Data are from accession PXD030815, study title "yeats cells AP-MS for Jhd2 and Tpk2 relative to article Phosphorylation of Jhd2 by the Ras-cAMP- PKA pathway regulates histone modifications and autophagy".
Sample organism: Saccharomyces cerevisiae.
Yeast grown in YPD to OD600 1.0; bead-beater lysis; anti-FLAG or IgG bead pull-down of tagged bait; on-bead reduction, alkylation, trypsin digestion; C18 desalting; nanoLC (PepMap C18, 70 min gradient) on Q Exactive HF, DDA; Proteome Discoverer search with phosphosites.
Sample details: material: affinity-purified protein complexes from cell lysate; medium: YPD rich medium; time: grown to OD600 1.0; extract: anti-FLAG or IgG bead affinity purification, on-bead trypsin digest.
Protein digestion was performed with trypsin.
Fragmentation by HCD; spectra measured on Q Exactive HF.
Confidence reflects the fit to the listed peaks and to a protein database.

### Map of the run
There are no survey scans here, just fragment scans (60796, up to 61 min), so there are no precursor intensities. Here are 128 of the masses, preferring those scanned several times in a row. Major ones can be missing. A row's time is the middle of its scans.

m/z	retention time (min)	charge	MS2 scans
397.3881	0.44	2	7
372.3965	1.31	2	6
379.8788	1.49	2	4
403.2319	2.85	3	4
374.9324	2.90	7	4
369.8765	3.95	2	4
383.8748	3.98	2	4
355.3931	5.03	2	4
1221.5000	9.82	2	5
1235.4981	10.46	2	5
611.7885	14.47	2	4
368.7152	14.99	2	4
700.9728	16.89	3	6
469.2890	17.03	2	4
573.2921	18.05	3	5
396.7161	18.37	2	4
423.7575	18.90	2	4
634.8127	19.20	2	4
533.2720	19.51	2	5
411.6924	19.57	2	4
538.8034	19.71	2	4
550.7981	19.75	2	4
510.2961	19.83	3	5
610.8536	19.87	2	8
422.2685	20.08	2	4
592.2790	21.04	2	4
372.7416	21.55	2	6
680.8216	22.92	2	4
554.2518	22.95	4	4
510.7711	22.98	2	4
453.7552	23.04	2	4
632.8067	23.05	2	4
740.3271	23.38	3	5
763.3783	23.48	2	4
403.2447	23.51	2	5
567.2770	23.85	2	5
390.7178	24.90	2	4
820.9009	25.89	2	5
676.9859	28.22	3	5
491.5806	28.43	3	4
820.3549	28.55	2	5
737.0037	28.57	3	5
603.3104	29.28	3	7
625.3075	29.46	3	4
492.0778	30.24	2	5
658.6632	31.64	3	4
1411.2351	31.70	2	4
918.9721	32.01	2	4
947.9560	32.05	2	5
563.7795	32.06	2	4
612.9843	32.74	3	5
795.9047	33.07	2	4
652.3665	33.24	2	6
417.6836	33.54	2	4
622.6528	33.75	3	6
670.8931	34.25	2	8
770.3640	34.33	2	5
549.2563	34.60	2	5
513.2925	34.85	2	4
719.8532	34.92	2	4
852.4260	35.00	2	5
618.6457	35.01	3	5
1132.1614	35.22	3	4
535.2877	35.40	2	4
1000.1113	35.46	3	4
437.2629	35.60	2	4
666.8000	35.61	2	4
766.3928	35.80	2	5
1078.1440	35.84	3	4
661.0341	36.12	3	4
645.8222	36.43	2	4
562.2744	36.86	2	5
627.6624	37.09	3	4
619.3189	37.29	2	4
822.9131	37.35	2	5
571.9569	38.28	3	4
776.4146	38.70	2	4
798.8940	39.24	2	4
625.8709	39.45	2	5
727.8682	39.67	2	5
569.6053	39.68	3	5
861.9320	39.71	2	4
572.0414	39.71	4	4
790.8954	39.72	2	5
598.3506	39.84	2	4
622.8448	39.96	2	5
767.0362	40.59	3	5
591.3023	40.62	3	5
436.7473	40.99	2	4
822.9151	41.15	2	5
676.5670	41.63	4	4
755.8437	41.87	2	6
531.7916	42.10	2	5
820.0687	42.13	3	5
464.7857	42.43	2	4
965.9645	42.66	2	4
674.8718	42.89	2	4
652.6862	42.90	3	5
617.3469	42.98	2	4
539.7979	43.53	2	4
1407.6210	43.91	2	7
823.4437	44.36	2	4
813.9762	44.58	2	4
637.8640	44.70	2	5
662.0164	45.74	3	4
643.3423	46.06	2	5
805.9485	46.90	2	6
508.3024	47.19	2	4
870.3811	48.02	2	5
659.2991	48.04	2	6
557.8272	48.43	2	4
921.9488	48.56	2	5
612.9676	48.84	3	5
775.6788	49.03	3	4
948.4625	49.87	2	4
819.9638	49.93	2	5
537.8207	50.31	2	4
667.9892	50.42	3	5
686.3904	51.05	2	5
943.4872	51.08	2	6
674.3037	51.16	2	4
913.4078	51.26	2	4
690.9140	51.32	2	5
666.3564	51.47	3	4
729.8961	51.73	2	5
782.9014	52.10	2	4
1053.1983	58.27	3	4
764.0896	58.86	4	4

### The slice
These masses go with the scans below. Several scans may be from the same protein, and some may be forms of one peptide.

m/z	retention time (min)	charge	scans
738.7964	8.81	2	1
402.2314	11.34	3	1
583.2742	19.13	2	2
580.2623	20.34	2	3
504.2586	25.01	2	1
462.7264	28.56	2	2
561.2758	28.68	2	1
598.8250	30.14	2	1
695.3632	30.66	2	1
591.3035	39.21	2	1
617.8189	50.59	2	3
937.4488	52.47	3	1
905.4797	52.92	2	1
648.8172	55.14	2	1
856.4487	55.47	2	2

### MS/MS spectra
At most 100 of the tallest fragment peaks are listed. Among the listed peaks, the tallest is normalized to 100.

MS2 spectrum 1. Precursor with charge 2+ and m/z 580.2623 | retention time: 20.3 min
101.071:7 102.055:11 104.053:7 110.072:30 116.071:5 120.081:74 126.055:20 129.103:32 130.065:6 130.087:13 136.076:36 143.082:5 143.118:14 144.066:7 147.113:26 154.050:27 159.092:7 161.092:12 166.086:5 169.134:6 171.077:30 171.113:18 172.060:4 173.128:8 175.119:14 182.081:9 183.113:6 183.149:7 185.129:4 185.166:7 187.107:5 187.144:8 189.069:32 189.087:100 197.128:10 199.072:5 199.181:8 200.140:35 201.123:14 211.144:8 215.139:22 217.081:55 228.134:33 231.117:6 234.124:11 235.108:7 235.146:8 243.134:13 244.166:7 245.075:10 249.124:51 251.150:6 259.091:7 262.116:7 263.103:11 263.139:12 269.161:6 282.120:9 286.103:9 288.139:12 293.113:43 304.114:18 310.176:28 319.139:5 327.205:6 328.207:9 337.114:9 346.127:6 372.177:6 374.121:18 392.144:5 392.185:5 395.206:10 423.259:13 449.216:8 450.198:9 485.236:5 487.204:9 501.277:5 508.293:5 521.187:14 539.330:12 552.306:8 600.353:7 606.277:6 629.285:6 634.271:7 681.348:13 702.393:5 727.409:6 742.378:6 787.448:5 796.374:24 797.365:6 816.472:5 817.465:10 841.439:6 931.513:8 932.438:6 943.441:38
First choice: SEFDEELYK
Confidence in the match: 99%
From: Serine--tRNA ligase, cytoplasmic (SES1, P07284)
Annotation:
ion	m/z
a2	189.09
imm F	120.08
b2	217.08
y7	943.44
imm Y	136.08
y1-H2O	129.10
y2	310.18
y1	147.11
y6	796.37
int DEE	374.12
int EFDE	521.19
y3	423.26
y5	681.35
y1-NH3	130.09
imm E	102.06
int DEEL	487.20
y4	552.31
int EEL	372.18
int EFD	392.14
b2-H2O	199.07

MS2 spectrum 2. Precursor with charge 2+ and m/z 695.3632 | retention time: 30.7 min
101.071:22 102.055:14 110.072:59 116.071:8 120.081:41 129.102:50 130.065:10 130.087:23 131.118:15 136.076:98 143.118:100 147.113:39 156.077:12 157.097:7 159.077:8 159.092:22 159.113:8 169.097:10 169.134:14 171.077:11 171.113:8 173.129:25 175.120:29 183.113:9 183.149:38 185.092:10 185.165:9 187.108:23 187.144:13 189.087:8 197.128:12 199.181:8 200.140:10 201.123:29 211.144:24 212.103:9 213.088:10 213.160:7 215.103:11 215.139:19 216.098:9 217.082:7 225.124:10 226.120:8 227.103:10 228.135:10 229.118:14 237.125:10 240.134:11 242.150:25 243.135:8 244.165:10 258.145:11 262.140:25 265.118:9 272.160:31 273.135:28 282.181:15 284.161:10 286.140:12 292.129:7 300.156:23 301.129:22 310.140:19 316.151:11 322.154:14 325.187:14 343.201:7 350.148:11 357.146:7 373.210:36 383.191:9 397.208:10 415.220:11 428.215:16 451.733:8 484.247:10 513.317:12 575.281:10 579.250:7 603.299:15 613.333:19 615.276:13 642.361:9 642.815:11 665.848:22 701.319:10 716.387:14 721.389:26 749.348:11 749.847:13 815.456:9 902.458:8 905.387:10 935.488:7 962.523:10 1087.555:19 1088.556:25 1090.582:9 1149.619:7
First choice: [Carbamidomethyl]-IEQFVITEPEK
Confidence in the match: 80%
Next best: IE[Carbamidomethyl]QFVITEPEK (prob. 5%)
From: Serine--tRNA ligase, cytoplasmic (SES1, P07284)
Annotation, assuming the first:
ion	m/z
a1	143.12
y1-H2O	129.10
imm F	120.08
y1	147.11
y3	373.21
a2	272.16
b2	300.16
y1-NH3	130.09
imm Q	101.07
b3	428.22
y5	603.30
imm E	102.06
y6	716.39
y2-H2O	258.15
y4-H2O	484.25
b4	575.28
y8	962.52
y7	815.46
y9	1090.58
b1	171.11

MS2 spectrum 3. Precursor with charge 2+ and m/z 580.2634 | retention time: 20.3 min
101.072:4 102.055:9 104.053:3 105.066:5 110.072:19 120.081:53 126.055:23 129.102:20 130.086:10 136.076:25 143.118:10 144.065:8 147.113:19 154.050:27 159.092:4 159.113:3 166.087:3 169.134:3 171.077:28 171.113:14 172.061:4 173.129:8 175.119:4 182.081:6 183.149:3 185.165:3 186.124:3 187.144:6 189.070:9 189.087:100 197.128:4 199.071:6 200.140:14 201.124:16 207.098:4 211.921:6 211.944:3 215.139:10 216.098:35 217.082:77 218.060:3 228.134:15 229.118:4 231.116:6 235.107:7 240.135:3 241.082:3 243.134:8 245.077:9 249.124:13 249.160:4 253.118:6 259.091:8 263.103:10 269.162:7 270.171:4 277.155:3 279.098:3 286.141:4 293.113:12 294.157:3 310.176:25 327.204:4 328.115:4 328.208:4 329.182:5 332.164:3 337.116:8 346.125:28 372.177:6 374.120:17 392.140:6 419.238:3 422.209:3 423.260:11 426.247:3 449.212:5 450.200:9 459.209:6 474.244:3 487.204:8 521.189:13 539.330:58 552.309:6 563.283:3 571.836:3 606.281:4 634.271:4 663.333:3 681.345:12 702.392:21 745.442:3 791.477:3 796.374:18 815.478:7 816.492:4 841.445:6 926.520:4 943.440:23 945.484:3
Same precursor as scan 1 and at about the same time. The peaks in common include scan 1's b2, y1, y2, y3, y4, y5, y6 and y7.
First choice: SEFDEELYK
Confidence in the match: 99%
From: Serine--tRNA ligase, cytoplasmic (SES1, P07284)
Annotation:
ion	m/z
a2	189.09
b2	217.08
imm F	120.08
y2	310.18
imm Y	136.08
y7	943.44
y1-H2O	129.10
y1	147.11
y6	796.37
int DEE	374.12
int EFDE	521.19
y5	681.35
y3	423.26
y1-NH3	130.09
imm E	102.06
int DEEL	487.20
y4	552.31
int EEL	372.18
b2-H2O	199.07
y5-H2O	663.33

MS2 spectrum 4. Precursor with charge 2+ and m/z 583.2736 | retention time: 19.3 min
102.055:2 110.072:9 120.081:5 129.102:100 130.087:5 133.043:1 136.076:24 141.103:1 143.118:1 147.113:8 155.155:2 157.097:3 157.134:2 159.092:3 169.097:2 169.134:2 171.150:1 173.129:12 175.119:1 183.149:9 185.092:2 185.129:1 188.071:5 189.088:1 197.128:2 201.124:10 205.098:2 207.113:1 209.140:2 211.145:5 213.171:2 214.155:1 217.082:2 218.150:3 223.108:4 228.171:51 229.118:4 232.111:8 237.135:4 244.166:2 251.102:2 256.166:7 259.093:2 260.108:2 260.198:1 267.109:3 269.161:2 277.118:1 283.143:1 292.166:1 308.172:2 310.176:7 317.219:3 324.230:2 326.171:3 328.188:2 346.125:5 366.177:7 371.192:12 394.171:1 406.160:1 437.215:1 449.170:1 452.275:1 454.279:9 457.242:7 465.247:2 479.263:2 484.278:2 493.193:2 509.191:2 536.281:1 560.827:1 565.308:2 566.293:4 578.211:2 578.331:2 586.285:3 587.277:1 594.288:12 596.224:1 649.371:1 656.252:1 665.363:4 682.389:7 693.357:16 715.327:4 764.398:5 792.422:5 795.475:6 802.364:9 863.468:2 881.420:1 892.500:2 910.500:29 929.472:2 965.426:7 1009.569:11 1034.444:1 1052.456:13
First choice: ISYSEEFYK
Confidence in the match: 99%
From: Serine--tRNA ligase, cytoplasmic (SES1, P07284)
Annotation:
ion	m/z
y1-H2O	129.10
imm Y	136.08
y8	1052.46
a2	173.13
b2	201.12
y6	802.36
y1	147.11
y7	965.43
y3	457.24
y2	310.18
imm F	120.08
y1-NH3	130.09
int SEE	346.13
y5	715.33
y4	586.29
int SEEF	493.19
int YSEE	509.19
imm E	102.06
y2-H2O	292.17
int EEF	406.16
y8-H2O	1034.44

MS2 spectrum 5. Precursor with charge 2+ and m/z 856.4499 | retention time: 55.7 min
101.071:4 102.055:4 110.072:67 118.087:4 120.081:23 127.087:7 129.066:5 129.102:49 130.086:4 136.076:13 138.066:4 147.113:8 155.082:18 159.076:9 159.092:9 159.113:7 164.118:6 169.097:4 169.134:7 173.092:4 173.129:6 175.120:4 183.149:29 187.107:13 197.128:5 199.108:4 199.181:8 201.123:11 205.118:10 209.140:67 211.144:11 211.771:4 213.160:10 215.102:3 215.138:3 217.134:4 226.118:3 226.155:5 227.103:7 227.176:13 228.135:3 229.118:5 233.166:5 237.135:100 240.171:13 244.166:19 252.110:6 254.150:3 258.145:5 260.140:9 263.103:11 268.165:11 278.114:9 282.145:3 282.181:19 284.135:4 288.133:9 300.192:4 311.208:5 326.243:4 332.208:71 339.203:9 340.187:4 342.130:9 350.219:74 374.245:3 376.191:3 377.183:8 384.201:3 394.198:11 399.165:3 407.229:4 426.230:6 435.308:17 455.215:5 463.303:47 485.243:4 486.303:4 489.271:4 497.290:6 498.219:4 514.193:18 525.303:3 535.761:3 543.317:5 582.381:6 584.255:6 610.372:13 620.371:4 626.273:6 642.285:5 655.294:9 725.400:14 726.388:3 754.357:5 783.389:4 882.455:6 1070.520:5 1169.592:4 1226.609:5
First choice: TWKPEDLEAVGPIASV
Confidence in the match: 55%
Next best: other (prob. 45%)
From: Serine--tRNA ligase, cytoplasmic (SES1, P07284), if the peptide is right
Annotation:
ion	m/z
y2-H2O	187.11
y2	205.12
b2	288.13
imm W	159.09
a2	260.14
y6	543.32
b11	1226.61
b9	1070.52
y3-H2O	258.15
imm E	102.06
b10	1169.59
y1	118.09
y6-H2O	525.30
b9 2+	535.76

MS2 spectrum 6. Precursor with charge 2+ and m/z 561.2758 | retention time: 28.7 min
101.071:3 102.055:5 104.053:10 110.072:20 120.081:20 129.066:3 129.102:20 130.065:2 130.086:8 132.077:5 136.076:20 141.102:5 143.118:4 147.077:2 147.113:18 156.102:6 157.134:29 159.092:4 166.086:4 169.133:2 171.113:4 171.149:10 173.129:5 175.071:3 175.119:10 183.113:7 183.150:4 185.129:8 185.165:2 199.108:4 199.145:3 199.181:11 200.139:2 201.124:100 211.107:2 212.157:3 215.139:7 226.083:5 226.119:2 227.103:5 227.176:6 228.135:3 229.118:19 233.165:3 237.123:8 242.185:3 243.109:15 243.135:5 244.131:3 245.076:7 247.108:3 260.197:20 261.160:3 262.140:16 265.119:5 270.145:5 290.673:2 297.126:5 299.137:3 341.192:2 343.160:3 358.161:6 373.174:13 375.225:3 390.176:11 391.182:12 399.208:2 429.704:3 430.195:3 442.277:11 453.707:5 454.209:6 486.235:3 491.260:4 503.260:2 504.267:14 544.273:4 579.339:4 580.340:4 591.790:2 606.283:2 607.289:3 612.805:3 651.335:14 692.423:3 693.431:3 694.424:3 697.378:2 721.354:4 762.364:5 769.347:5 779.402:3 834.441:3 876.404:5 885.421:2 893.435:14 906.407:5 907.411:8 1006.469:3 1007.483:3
First choice: DINQFIEDK
Confidence in the match: 99%
From: Serine--tRNA ligase, cytoplasmic (SES1, P07284)
Annotation:
ion	m/z
a2	201.12
imm F	120.08
y1-H2O	129.10
b2	229.12
y1	147.11
y2	262.14
y7	893.44
y5	651.34
y4	504.27
y3-H2O	373.17
y3	391.18
int NQF	390.18
y1-NH3	130.09
int IED	358.16
imm E	102.06
y6-NH3	762.36
y7-NH3	876.40
y2-H2O	244.13
b3	343.16
imm Q	101.07
int INQF	503.26
b2-H2O	211.11

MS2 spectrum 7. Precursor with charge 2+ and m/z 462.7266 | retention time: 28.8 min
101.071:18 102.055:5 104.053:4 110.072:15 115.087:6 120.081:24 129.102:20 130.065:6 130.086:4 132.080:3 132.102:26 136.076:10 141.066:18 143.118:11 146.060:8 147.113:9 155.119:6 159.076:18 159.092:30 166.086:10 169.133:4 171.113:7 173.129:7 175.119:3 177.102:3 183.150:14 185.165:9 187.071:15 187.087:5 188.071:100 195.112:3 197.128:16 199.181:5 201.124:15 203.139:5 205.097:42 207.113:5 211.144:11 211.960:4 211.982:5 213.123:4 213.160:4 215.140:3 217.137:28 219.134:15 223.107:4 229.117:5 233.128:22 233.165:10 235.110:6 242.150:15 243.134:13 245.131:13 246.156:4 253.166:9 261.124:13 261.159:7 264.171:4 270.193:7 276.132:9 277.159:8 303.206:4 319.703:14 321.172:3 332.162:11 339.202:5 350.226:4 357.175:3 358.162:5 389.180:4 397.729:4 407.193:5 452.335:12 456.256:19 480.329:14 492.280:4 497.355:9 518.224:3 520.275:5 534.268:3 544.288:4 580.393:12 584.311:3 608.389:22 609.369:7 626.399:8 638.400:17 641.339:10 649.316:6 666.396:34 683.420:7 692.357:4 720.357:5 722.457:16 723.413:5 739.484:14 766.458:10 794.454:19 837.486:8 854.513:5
First choice: no confident match

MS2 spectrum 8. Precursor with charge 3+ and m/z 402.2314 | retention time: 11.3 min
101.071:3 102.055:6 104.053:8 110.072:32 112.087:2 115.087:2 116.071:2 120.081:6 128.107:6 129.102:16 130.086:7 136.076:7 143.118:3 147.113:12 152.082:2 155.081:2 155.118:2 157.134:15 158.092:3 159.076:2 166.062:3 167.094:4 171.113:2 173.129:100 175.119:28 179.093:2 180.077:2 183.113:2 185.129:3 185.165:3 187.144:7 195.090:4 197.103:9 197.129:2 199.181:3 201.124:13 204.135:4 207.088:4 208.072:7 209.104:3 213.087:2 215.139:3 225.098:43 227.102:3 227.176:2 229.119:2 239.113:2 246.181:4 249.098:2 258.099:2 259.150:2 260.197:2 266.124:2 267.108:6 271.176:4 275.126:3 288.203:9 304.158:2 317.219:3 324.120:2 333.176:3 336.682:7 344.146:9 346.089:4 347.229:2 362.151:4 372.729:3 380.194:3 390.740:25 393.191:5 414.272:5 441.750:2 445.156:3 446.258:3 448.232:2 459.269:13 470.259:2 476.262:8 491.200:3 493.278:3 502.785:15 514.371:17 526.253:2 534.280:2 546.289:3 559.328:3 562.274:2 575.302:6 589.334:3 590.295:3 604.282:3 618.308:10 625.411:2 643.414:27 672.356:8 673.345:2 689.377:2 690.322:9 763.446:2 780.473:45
First choice: SLSHHEILLR
Confidence in the match: 99%
From: Serine--tRNA ligase, cytoplasmic (SES1, P07284)
Annotation:
ion	m/z
a2	173.13
y6	780.47
int SH	225.10
imm H	110.07
y1	175.12
y5	643.41
y6 2+	390.74
y4	514.37
y8 2+	502.79
b2	201.12
y7 2+	459.27
int SH-CO	197.10
y2	288.20
imm E	102.06
int HE	267.11
y2-NH3	271.18
int SH-H2O	207.09
int SHHE	491.20
y9 2+	559.33
y1-NH3	158.09
int IL-CO	199.18
int HEIL	493.28
int HH	275.13
int HEI	380.19
b2-H2O	183.11
int HE-CO	239.11
int IL	227.18
y6-NH3	763.45
imm R-NH3	112.09
b5	562.27
int HE-H2O	249.10
a5	534.28

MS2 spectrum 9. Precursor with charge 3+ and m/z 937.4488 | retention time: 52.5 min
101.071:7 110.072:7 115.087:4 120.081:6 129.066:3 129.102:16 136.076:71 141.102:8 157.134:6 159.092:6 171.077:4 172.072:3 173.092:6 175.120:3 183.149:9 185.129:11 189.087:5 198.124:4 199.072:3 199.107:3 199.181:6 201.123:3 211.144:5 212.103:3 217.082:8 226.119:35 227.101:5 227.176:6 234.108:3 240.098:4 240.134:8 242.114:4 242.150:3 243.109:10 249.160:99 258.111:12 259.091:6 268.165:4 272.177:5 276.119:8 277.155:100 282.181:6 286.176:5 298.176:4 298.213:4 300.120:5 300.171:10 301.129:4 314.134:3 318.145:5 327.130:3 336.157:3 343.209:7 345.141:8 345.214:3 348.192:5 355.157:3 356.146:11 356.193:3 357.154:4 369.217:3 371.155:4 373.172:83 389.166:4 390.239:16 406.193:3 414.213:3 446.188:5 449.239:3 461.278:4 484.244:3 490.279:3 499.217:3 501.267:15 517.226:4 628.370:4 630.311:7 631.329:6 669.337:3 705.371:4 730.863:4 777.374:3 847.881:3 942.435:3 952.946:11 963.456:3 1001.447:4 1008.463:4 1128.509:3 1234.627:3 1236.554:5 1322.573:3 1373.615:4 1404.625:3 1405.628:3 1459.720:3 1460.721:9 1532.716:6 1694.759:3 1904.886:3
First choice: YLIATSEQPISAYHSGEWFEKPQE
Confidence in the match: 99%
From: Serine--tRNA ligase, cytoplasmic (SES1, P07284)
Annotation:
ion	m/z
b2	277.16
a2	249.16
y3	373.17
imm Y	136.08
int QP	226.12
b3	390.24
y4	501.27
y2-H2O	258.11
y3-NH3	356.15
y16 2+	952.95
int IA	185.13
int PI-CO	183.15
int SEQ	345.14
y2	276.12
int SE	217.08
imm H	110.07
imm Q	101.07
y5	630.31
imm F	120.08
imm W	159.09
int LI-CO	199.18
int IA-CO	157.13
int LI	227.18
int AT	173.09
y2-NH3	259.09
int IAT	286.18
int PI	211.14
int TS	189.09
y10	1236.55
int TSEQ	446.19
int YH	301.13
int QP-CO	198.12
int IAT-H2O	268.17
y11	1373.62
b4	461.28
int TS-H2O	171.08
int ATSE	389.17
int PIS	298.18
int LIA	298.21
int SEQ-H2O	327.13
y16	1904.89
y6	777.37
int PISAYH	669.34
y14	1694.76
y7	963.46
int PISA	369.22
int IS	201.12
int SE-H2O	199.07
y14 2+	847.88
y4-NH3	484.24

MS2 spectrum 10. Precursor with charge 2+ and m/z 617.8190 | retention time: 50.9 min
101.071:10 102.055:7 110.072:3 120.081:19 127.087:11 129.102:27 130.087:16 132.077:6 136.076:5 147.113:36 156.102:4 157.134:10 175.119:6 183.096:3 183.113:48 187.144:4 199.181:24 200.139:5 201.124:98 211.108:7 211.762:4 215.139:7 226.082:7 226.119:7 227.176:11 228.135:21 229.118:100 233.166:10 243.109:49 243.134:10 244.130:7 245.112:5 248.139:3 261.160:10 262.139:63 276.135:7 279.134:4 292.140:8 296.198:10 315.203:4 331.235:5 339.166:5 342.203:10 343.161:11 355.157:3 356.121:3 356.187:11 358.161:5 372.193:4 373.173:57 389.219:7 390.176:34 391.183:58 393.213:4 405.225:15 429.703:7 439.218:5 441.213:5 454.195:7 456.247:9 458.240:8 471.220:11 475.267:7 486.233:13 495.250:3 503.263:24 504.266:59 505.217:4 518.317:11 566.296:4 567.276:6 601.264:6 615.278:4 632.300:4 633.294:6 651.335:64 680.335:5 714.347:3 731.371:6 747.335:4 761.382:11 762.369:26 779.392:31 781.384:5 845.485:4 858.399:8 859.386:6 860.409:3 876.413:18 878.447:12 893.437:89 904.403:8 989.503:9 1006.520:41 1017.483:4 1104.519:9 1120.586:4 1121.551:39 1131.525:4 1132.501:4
Compared with scan 6, this peptide measures about 113.09 Da heavier. Shared peaks include scan 6's y1, y2, y3, y4, y5 and y7. Moved by the same mass: scan 6's b2 to 342.20 (b3 here), b3 to 456.25 (b4 here).
First choice: LDINQFIEDK
Confidence in the match: 99%
From: Serine--tRNA ligase, cytoplasmic (SES1, P07284)
Annotation:
ion	m/z
b2	229.12
a2	201.12
y7	893.44
y5	651.34
y2	262.14
y4	504.27
y3	391.18
y3-H2O	373.17
int NQ	243.11
y8	1006.52
y9	1121.55
y1	147.11
int NQF	390.18
y6	779.39
y1-H2O	129.10
y6-NH3	762.37
int INQF	503.26
int IN	228.14
imm F	120.08
y7-NH3	876.41
y1-NH3	130.09
y6-H2O	761.38
int DINQ	471.22
int DIN	343.16
int IE	243.13
int FI-CO	233.17
imm Q	101.07
int FI	261.16
b3	342.20
y9-NH3	1104.52
b4	456.25
int QF	276.14
imm E	102.06
y2-H2O	244.13
b2-H2O	211.11
int IE-CO	215.14
int QFI	389.22
b5-NH3	567.28
b6	731.37
b4-NH3	439.22
y2-NH3	245.11
int IN-CO	200.14
int IED	358.16
b5-H2O	566.30
y8-NH3 2+	495.25
int QF-CO	248.14
b6-NH3	714.35

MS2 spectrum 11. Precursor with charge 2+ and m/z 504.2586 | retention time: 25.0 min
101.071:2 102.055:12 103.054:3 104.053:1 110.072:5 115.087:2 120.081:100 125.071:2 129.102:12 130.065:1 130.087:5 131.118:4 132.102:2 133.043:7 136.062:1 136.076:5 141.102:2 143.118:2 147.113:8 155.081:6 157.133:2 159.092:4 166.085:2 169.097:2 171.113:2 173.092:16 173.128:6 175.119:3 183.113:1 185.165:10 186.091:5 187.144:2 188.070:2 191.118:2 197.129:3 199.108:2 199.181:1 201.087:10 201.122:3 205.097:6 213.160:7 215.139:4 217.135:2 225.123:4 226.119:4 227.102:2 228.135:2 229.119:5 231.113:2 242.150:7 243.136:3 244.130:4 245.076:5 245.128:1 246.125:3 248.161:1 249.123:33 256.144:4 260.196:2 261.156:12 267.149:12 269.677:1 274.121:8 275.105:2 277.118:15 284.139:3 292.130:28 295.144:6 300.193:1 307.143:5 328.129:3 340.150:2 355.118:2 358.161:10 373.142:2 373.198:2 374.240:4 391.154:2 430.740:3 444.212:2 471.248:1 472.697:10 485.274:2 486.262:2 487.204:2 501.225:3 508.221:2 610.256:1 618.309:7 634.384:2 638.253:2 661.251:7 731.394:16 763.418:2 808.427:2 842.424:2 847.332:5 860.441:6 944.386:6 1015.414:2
First choice: FELDELNK
Confidence in the match: 90%
From: Serine--tRNA ligase, cytoplasmic (SES1, P07284)
Annotation:
ion	m/z
imm F	120.08
a2	249.12
y6	731.39
b2	277.12
y2	261.16
imm E	102.06
y1-H2O	129.10
int ELD	358.16
y1	147.11
y5	618.31
y7	860.44
y1-NH3	130.09
y3	374.24
y2-NH3	244.13
y4-H2O 2+	243.14
y4-H2O	485.27
int ELD-H2O	340.15
y7-H2O	842.42
int ELDE	487.20
int LDEL	471.25

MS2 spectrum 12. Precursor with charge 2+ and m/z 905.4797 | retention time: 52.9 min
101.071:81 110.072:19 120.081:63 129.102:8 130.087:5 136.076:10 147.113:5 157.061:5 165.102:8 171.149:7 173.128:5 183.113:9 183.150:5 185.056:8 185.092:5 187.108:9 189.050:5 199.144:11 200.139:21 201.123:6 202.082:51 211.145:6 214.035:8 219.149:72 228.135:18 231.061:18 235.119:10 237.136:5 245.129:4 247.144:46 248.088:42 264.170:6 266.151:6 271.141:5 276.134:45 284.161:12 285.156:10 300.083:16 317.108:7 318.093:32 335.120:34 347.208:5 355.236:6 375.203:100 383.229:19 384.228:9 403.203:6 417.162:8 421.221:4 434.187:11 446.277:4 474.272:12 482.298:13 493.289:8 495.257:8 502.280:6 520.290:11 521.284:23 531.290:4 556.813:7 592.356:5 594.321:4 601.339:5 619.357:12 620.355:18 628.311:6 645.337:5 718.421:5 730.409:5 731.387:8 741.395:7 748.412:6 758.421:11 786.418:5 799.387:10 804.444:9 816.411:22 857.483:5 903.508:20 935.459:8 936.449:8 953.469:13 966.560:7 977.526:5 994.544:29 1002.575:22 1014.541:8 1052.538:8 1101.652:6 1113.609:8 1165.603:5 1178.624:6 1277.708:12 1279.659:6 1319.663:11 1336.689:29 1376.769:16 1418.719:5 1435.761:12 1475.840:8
First choice: VFQVGNIVHPSVVVSND
Confidence in the match: 99%
From: Serine--tRNA ligase, cytoplasmic (SES1, P07284)
Annotation:
ion	m/z
b3	375.20
imm Q	101.07
a2	219.15
imm F	120.08
int SN	202.08
b2	247.14
int FQ	276.13
y2	248.09
y3	335.12
y3-NH3	318.09
y13	1336.69
b9	994.54
y8	816.41
int QV-CO	200.14
int PSVV	383.23
imm H	110.07
y2-NH3	231.06
int QV	228.14
b13	1376.77
int PSVVV	482.30
y9	953.47
int PSV	284.16
y14	1435.76
b12	1277.71
b4	474.27
y13-NH3	1319.66
b7	758.42
int VV	199.14
y4	434.19
y8-NH3	799.39
int HP	235.12
int QVG	285.16
int VGNI	384.23
int SV	187.11
y10	1052.54
b14	1475.84
y9-H2O	935.46
y4-NH3	417.16
y9-NH3	936.45
int VV-CO	171.15
b7-NH3	741.40
y3-H2O	317.11
b6-NH3	628.31
int PSV-H2O	266.15
b11	1178.62
y12	1279.66
b9-NH3	977.53
int VH	237.14
b6	645.34
y14-NH3	1418.72
int PS	185.09
b8	857.48
int VGN	271.14
a3	347.21
b5	531.29
int VHPS	421.22
a4	446.28

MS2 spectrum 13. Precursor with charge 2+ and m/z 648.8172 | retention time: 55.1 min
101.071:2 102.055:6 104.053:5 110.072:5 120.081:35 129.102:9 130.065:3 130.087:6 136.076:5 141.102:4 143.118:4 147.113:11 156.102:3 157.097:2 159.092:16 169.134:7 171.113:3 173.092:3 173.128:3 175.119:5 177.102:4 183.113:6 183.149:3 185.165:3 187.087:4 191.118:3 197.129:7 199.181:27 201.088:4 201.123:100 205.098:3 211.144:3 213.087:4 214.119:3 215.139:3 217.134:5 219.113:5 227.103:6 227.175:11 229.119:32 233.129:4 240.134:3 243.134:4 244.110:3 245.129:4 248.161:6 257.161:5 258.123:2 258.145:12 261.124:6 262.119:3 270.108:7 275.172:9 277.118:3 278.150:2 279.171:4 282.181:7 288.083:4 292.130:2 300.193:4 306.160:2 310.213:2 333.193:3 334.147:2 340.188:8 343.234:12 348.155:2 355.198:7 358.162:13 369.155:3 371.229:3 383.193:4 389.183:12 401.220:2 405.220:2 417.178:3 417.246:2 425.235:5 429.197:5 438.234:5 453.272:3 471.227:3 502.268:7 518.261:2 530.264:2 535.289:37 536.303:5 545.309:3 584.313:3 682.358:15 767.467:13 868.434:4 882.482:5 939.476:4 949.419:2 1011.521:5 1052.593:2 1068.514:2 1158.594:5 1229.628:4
First choice: DLEAWFPYQK
Confidence in the match: 99%
From: Serine--tRNA ligase, cytoplasmic (SES1, P07284)
Annotation:
ion	m/z
a2	201.12
y4	535.29
imm F	120.08
b2	229.12
imm W	159.09
y5	682.36
b3	358.16
int PYQ	389.18
y2-NH3	258.15
y1	147.11
y1-H2O	129.10
y2	275.17
y1-NH3	130.09
imm E	102.06
int PY	261.12
y2-H2O	257.16
imm Y	136.08
y3	438.23
int FP-CO	217.13
b4	429.20
int FP	245.13
y7	939.48
int LE	243.13
int PY-CO	233.13
int EA	201.09
y6	868.43
int LE-CO	215.14
int EA-CO	173.09
imm Q	101.07
y4-NH3	518.26
int YQ	292.13
y8	1068.51
int AW	258.12

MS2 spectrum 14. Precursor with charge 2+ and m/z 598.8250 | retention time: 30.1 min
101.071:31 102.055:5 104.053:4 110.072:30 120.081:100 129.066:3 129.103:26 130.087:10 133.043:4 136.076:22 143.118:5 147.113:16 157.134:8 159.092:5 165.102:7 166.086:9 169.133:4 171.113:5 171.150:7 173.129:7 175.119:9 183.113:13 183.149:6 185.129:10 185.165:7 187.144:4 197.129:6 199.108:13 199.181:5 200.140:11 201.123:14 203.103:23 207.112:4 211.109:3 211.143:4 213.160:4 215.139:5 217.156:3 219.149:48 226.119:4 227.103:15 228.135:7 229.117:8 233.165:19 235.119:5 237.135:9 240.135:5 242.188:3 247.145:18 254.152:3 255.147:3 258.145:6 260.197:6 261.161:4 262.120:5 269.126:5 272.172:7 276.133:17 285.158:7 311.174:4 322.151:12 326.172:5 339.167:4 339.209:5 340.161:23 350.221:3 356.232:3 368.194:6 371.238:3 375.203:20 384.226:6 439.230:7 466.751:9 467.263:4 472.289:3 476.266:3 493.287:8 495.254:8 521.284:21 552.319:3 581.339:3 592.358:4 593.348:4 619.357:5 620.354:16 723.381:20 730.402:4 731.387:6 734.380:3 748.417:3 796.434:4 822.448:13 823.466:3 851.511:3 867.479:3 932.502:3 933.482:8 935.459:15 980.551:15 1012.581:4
Against scan 12, the neutral mass is about 613.31 Da lighter. The peaks in common include that scan's b2 and b3. Moved by the same mass: that scan's y8 to 203.10 (y2 here), y9 to 340.16 (y3 here), y10 to 439.23 (y4 here), y13 to 723.38 (y7 here), y14 to 822.45 (y8 here).
First choice: VFQVGNIVHPS
Confidence in the match: 99%
From: Serine--tRNA ligase, cytoplasmic (SES1, P07284)
Annotation:
ion	m/z
imm F	120.08
a2	219.15
imm Q	101.07
imm H	110.07
y3	340.16
y2	203.10
b3	375.20
y7	723.38
b2	247.15
y8	822.45
y3-H2O	322.15
y9-H2O 2+	466.75
y9-NH3	933.48
int QVG	285.16
y4	439.23
int VGNI	384.23
y5	552.32
int IVH	350.22
y9-H2O	932.50

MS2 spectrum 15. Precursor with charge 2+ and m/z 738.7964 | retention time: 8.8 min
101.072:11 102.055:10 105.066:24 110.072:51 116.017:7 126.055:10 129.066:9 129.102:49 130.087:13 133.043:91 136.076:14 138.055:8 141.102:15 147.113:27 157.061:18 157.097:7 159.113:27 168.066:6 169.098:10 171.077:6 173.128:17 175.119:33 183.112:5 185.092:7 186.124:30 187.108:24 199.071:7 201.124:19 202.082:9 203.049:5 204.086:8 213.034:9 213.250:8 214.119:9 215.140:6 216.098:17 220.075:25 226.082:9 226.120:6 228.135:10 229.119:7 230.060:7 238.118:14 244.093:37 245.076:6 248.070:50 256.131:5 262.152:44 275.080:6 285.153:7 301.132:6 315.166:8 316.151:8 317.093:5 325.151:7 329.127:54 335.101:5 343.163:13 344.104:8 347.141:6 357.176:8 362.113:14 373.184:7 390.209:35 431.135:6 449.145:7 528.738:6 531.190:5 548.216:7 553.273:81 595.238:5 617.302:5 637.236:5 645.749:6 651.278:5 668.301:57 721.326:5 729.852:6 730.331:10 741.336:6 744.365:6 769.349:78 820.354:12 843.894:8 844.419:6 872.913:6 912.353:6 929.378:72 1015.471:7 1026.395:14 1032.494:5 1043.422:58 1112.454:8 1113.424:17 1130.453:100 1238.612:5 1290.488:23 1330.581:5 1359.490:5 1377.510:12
First choice: VSC[Carbamidomethyl]SNC[Carbamidomethyl]TDYQSR
Confidence in the match: 99%
From: Serine--tRNA ligase, cytoplasmic (SES1, P07284)
Annotation:
ion	m/z
y9	1130.45
imm C(cam)	133.04
y4	553.27
y6	769.35
y7	929.38
y8	1043.42
y5	668.30
b3-H2O	329.13
int SC[Carbamidomethyl]	248.07
y2	262.15
y3	390.21
y1	175.12
a2	159.11
int SC[Carbamidomethyl]-CO	220.08
b2	187.11
y10	1290.49
int QS	216.10
y9-NH3	1113.42
imm Y	136.08
int C[Carbamidomethyl]SN	362.11
y8-NH3	1026.40
y11	1377.51
imm Q	101.07
b2-H2O	169.10
int SN	202.08
y9-H2O	1112.45
int C[Carbamidomethyl]SN-H2O	344.10
int SC[Carbamidomethyl]-H2O	230.06
int SC[Carbamidomethyl]SN	449.15
y3-NH3	373.18
b5	548.22
y10 2+	645.75
y7-NH3	912.35
int NC[Carbamidomethyl]	275.08
b3	347.14
int SC[Carbamidomethyl]S-H2O	317.09
y10-NH3 2+	637.24
b5-NH3	531.19
y5-NH3	651.28
int SC[Carbamidomethyl]S	335.10

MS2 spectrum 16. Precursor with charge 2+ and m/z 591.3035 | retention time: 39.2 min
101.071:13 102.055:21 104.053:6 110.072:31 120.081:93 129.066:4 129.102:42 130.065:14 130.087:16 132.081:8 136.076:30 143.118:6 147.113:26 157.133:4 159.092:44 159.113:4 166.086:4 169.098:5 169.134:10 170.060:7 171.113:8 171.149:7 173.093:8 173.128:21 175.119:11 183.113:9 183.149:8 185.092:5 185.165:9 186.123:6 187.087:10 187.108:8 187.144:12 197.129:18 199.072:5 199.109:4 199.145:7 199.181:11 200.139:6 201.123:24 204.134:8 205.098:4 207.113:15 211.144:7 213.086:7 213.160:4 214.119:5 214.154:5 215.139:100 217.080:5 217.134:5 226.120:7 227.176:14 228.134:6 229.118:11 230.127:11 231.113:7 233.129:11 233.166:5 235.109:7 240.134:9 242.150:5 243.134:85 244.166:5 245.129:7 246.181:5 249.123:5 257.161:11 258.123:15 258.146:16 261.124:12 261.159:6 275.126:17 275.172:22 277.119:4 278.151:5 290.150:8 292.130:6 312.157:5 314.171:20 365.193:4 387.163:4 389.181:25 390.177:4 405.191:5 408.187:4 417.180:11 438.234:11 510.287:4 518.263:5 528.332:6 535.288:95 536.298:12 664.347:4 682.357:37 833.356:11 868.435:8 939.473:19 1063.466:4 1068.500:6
Against scan 13, this peptide measures about 115.03 Da lighter. Shared peaks include scan 13's y1, y2, y3, y4, y5, y6 and y7. Moved by the same mass: scan 13's b3 to 243.13 (b2 here), b4 to 314.17 (b3 here).
First choice: LEAWFPYQK
Confidence in the match: 99%
From: Serine--tRNA ligase, cytoplasmic (SES1, P07284)
Annotation:
ion	m/z
a2	215.14
y4	535.29
imm F	120.08
b2	243.13
imm W	159.09
y1-H2O	129.10
y5	682.36
imm Y	136.08
y1	147.11
int PYQ	389.18
y2	275.17
imm E	102.06
b3	314.17
y7	939.47
y2-NH3	258.15
y1-NH3	130.09
int AW	258.12
imm Q	101.07
int PY	261.12
int PY-CO	233.13
y3	438.23
y2-H2O	257.16
int AW-CO	230.13
y6	868.44
int FP	245.13
int YQ	292.13
y4-NH3	518.26
int FP-CO	217.13
int AWF	405.19

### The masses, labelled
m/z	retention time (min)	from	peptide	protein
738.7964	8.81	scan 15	VSC[Carbamidomethyl]SNC[Carbamidomethyl]TDYQSR	SES1
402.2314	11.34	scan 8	SLSHHEILLR	SES1
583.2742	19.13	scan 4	ISYSEEFYK	SES1
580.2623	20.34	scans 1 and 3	SEFDEELYK	SES1
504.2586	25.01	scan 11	FELDELNK	SES1
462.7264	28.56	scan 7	not assigned	-
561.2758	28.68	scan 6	DINQFIEDK	SES1
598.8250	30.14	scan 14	VFQVGNIVHPS	SES1
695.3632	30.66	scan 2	[Carbamidomethyl]-IEQFVITEPEK (site uncertain)	SES1
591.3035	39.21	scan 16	LEAWFPYQK	SES1
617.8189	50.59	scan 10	LDINQFIEDK	SES1
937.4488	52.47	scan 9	YLIATSEQPISAYHSGEWFEKPQE	SES1
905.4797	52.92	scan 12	VFQVGNIVHPSVVVSND	SES1
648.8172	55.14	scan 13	DLEAWFPYQK	SES1
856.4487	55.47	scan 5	TWKPEDLEAVGPIASV (uncertain)	SES1, if the peptide is right

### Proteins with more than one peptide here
- Scans 1, 2, 3, 4, 6, 8, 9, 10, 11, 12, 13, 14, 15 and 16: 13 peptides of Serine--tRNA ligase, cytoplasmic (SES1, P07284). These scans cover residues 2-11, 47-54, 105-121, 151-160, 225-233, 242-265, 301-311, 320-328, 353-362 and 368-379 of its 462 residues. Scan 5 may belong here too.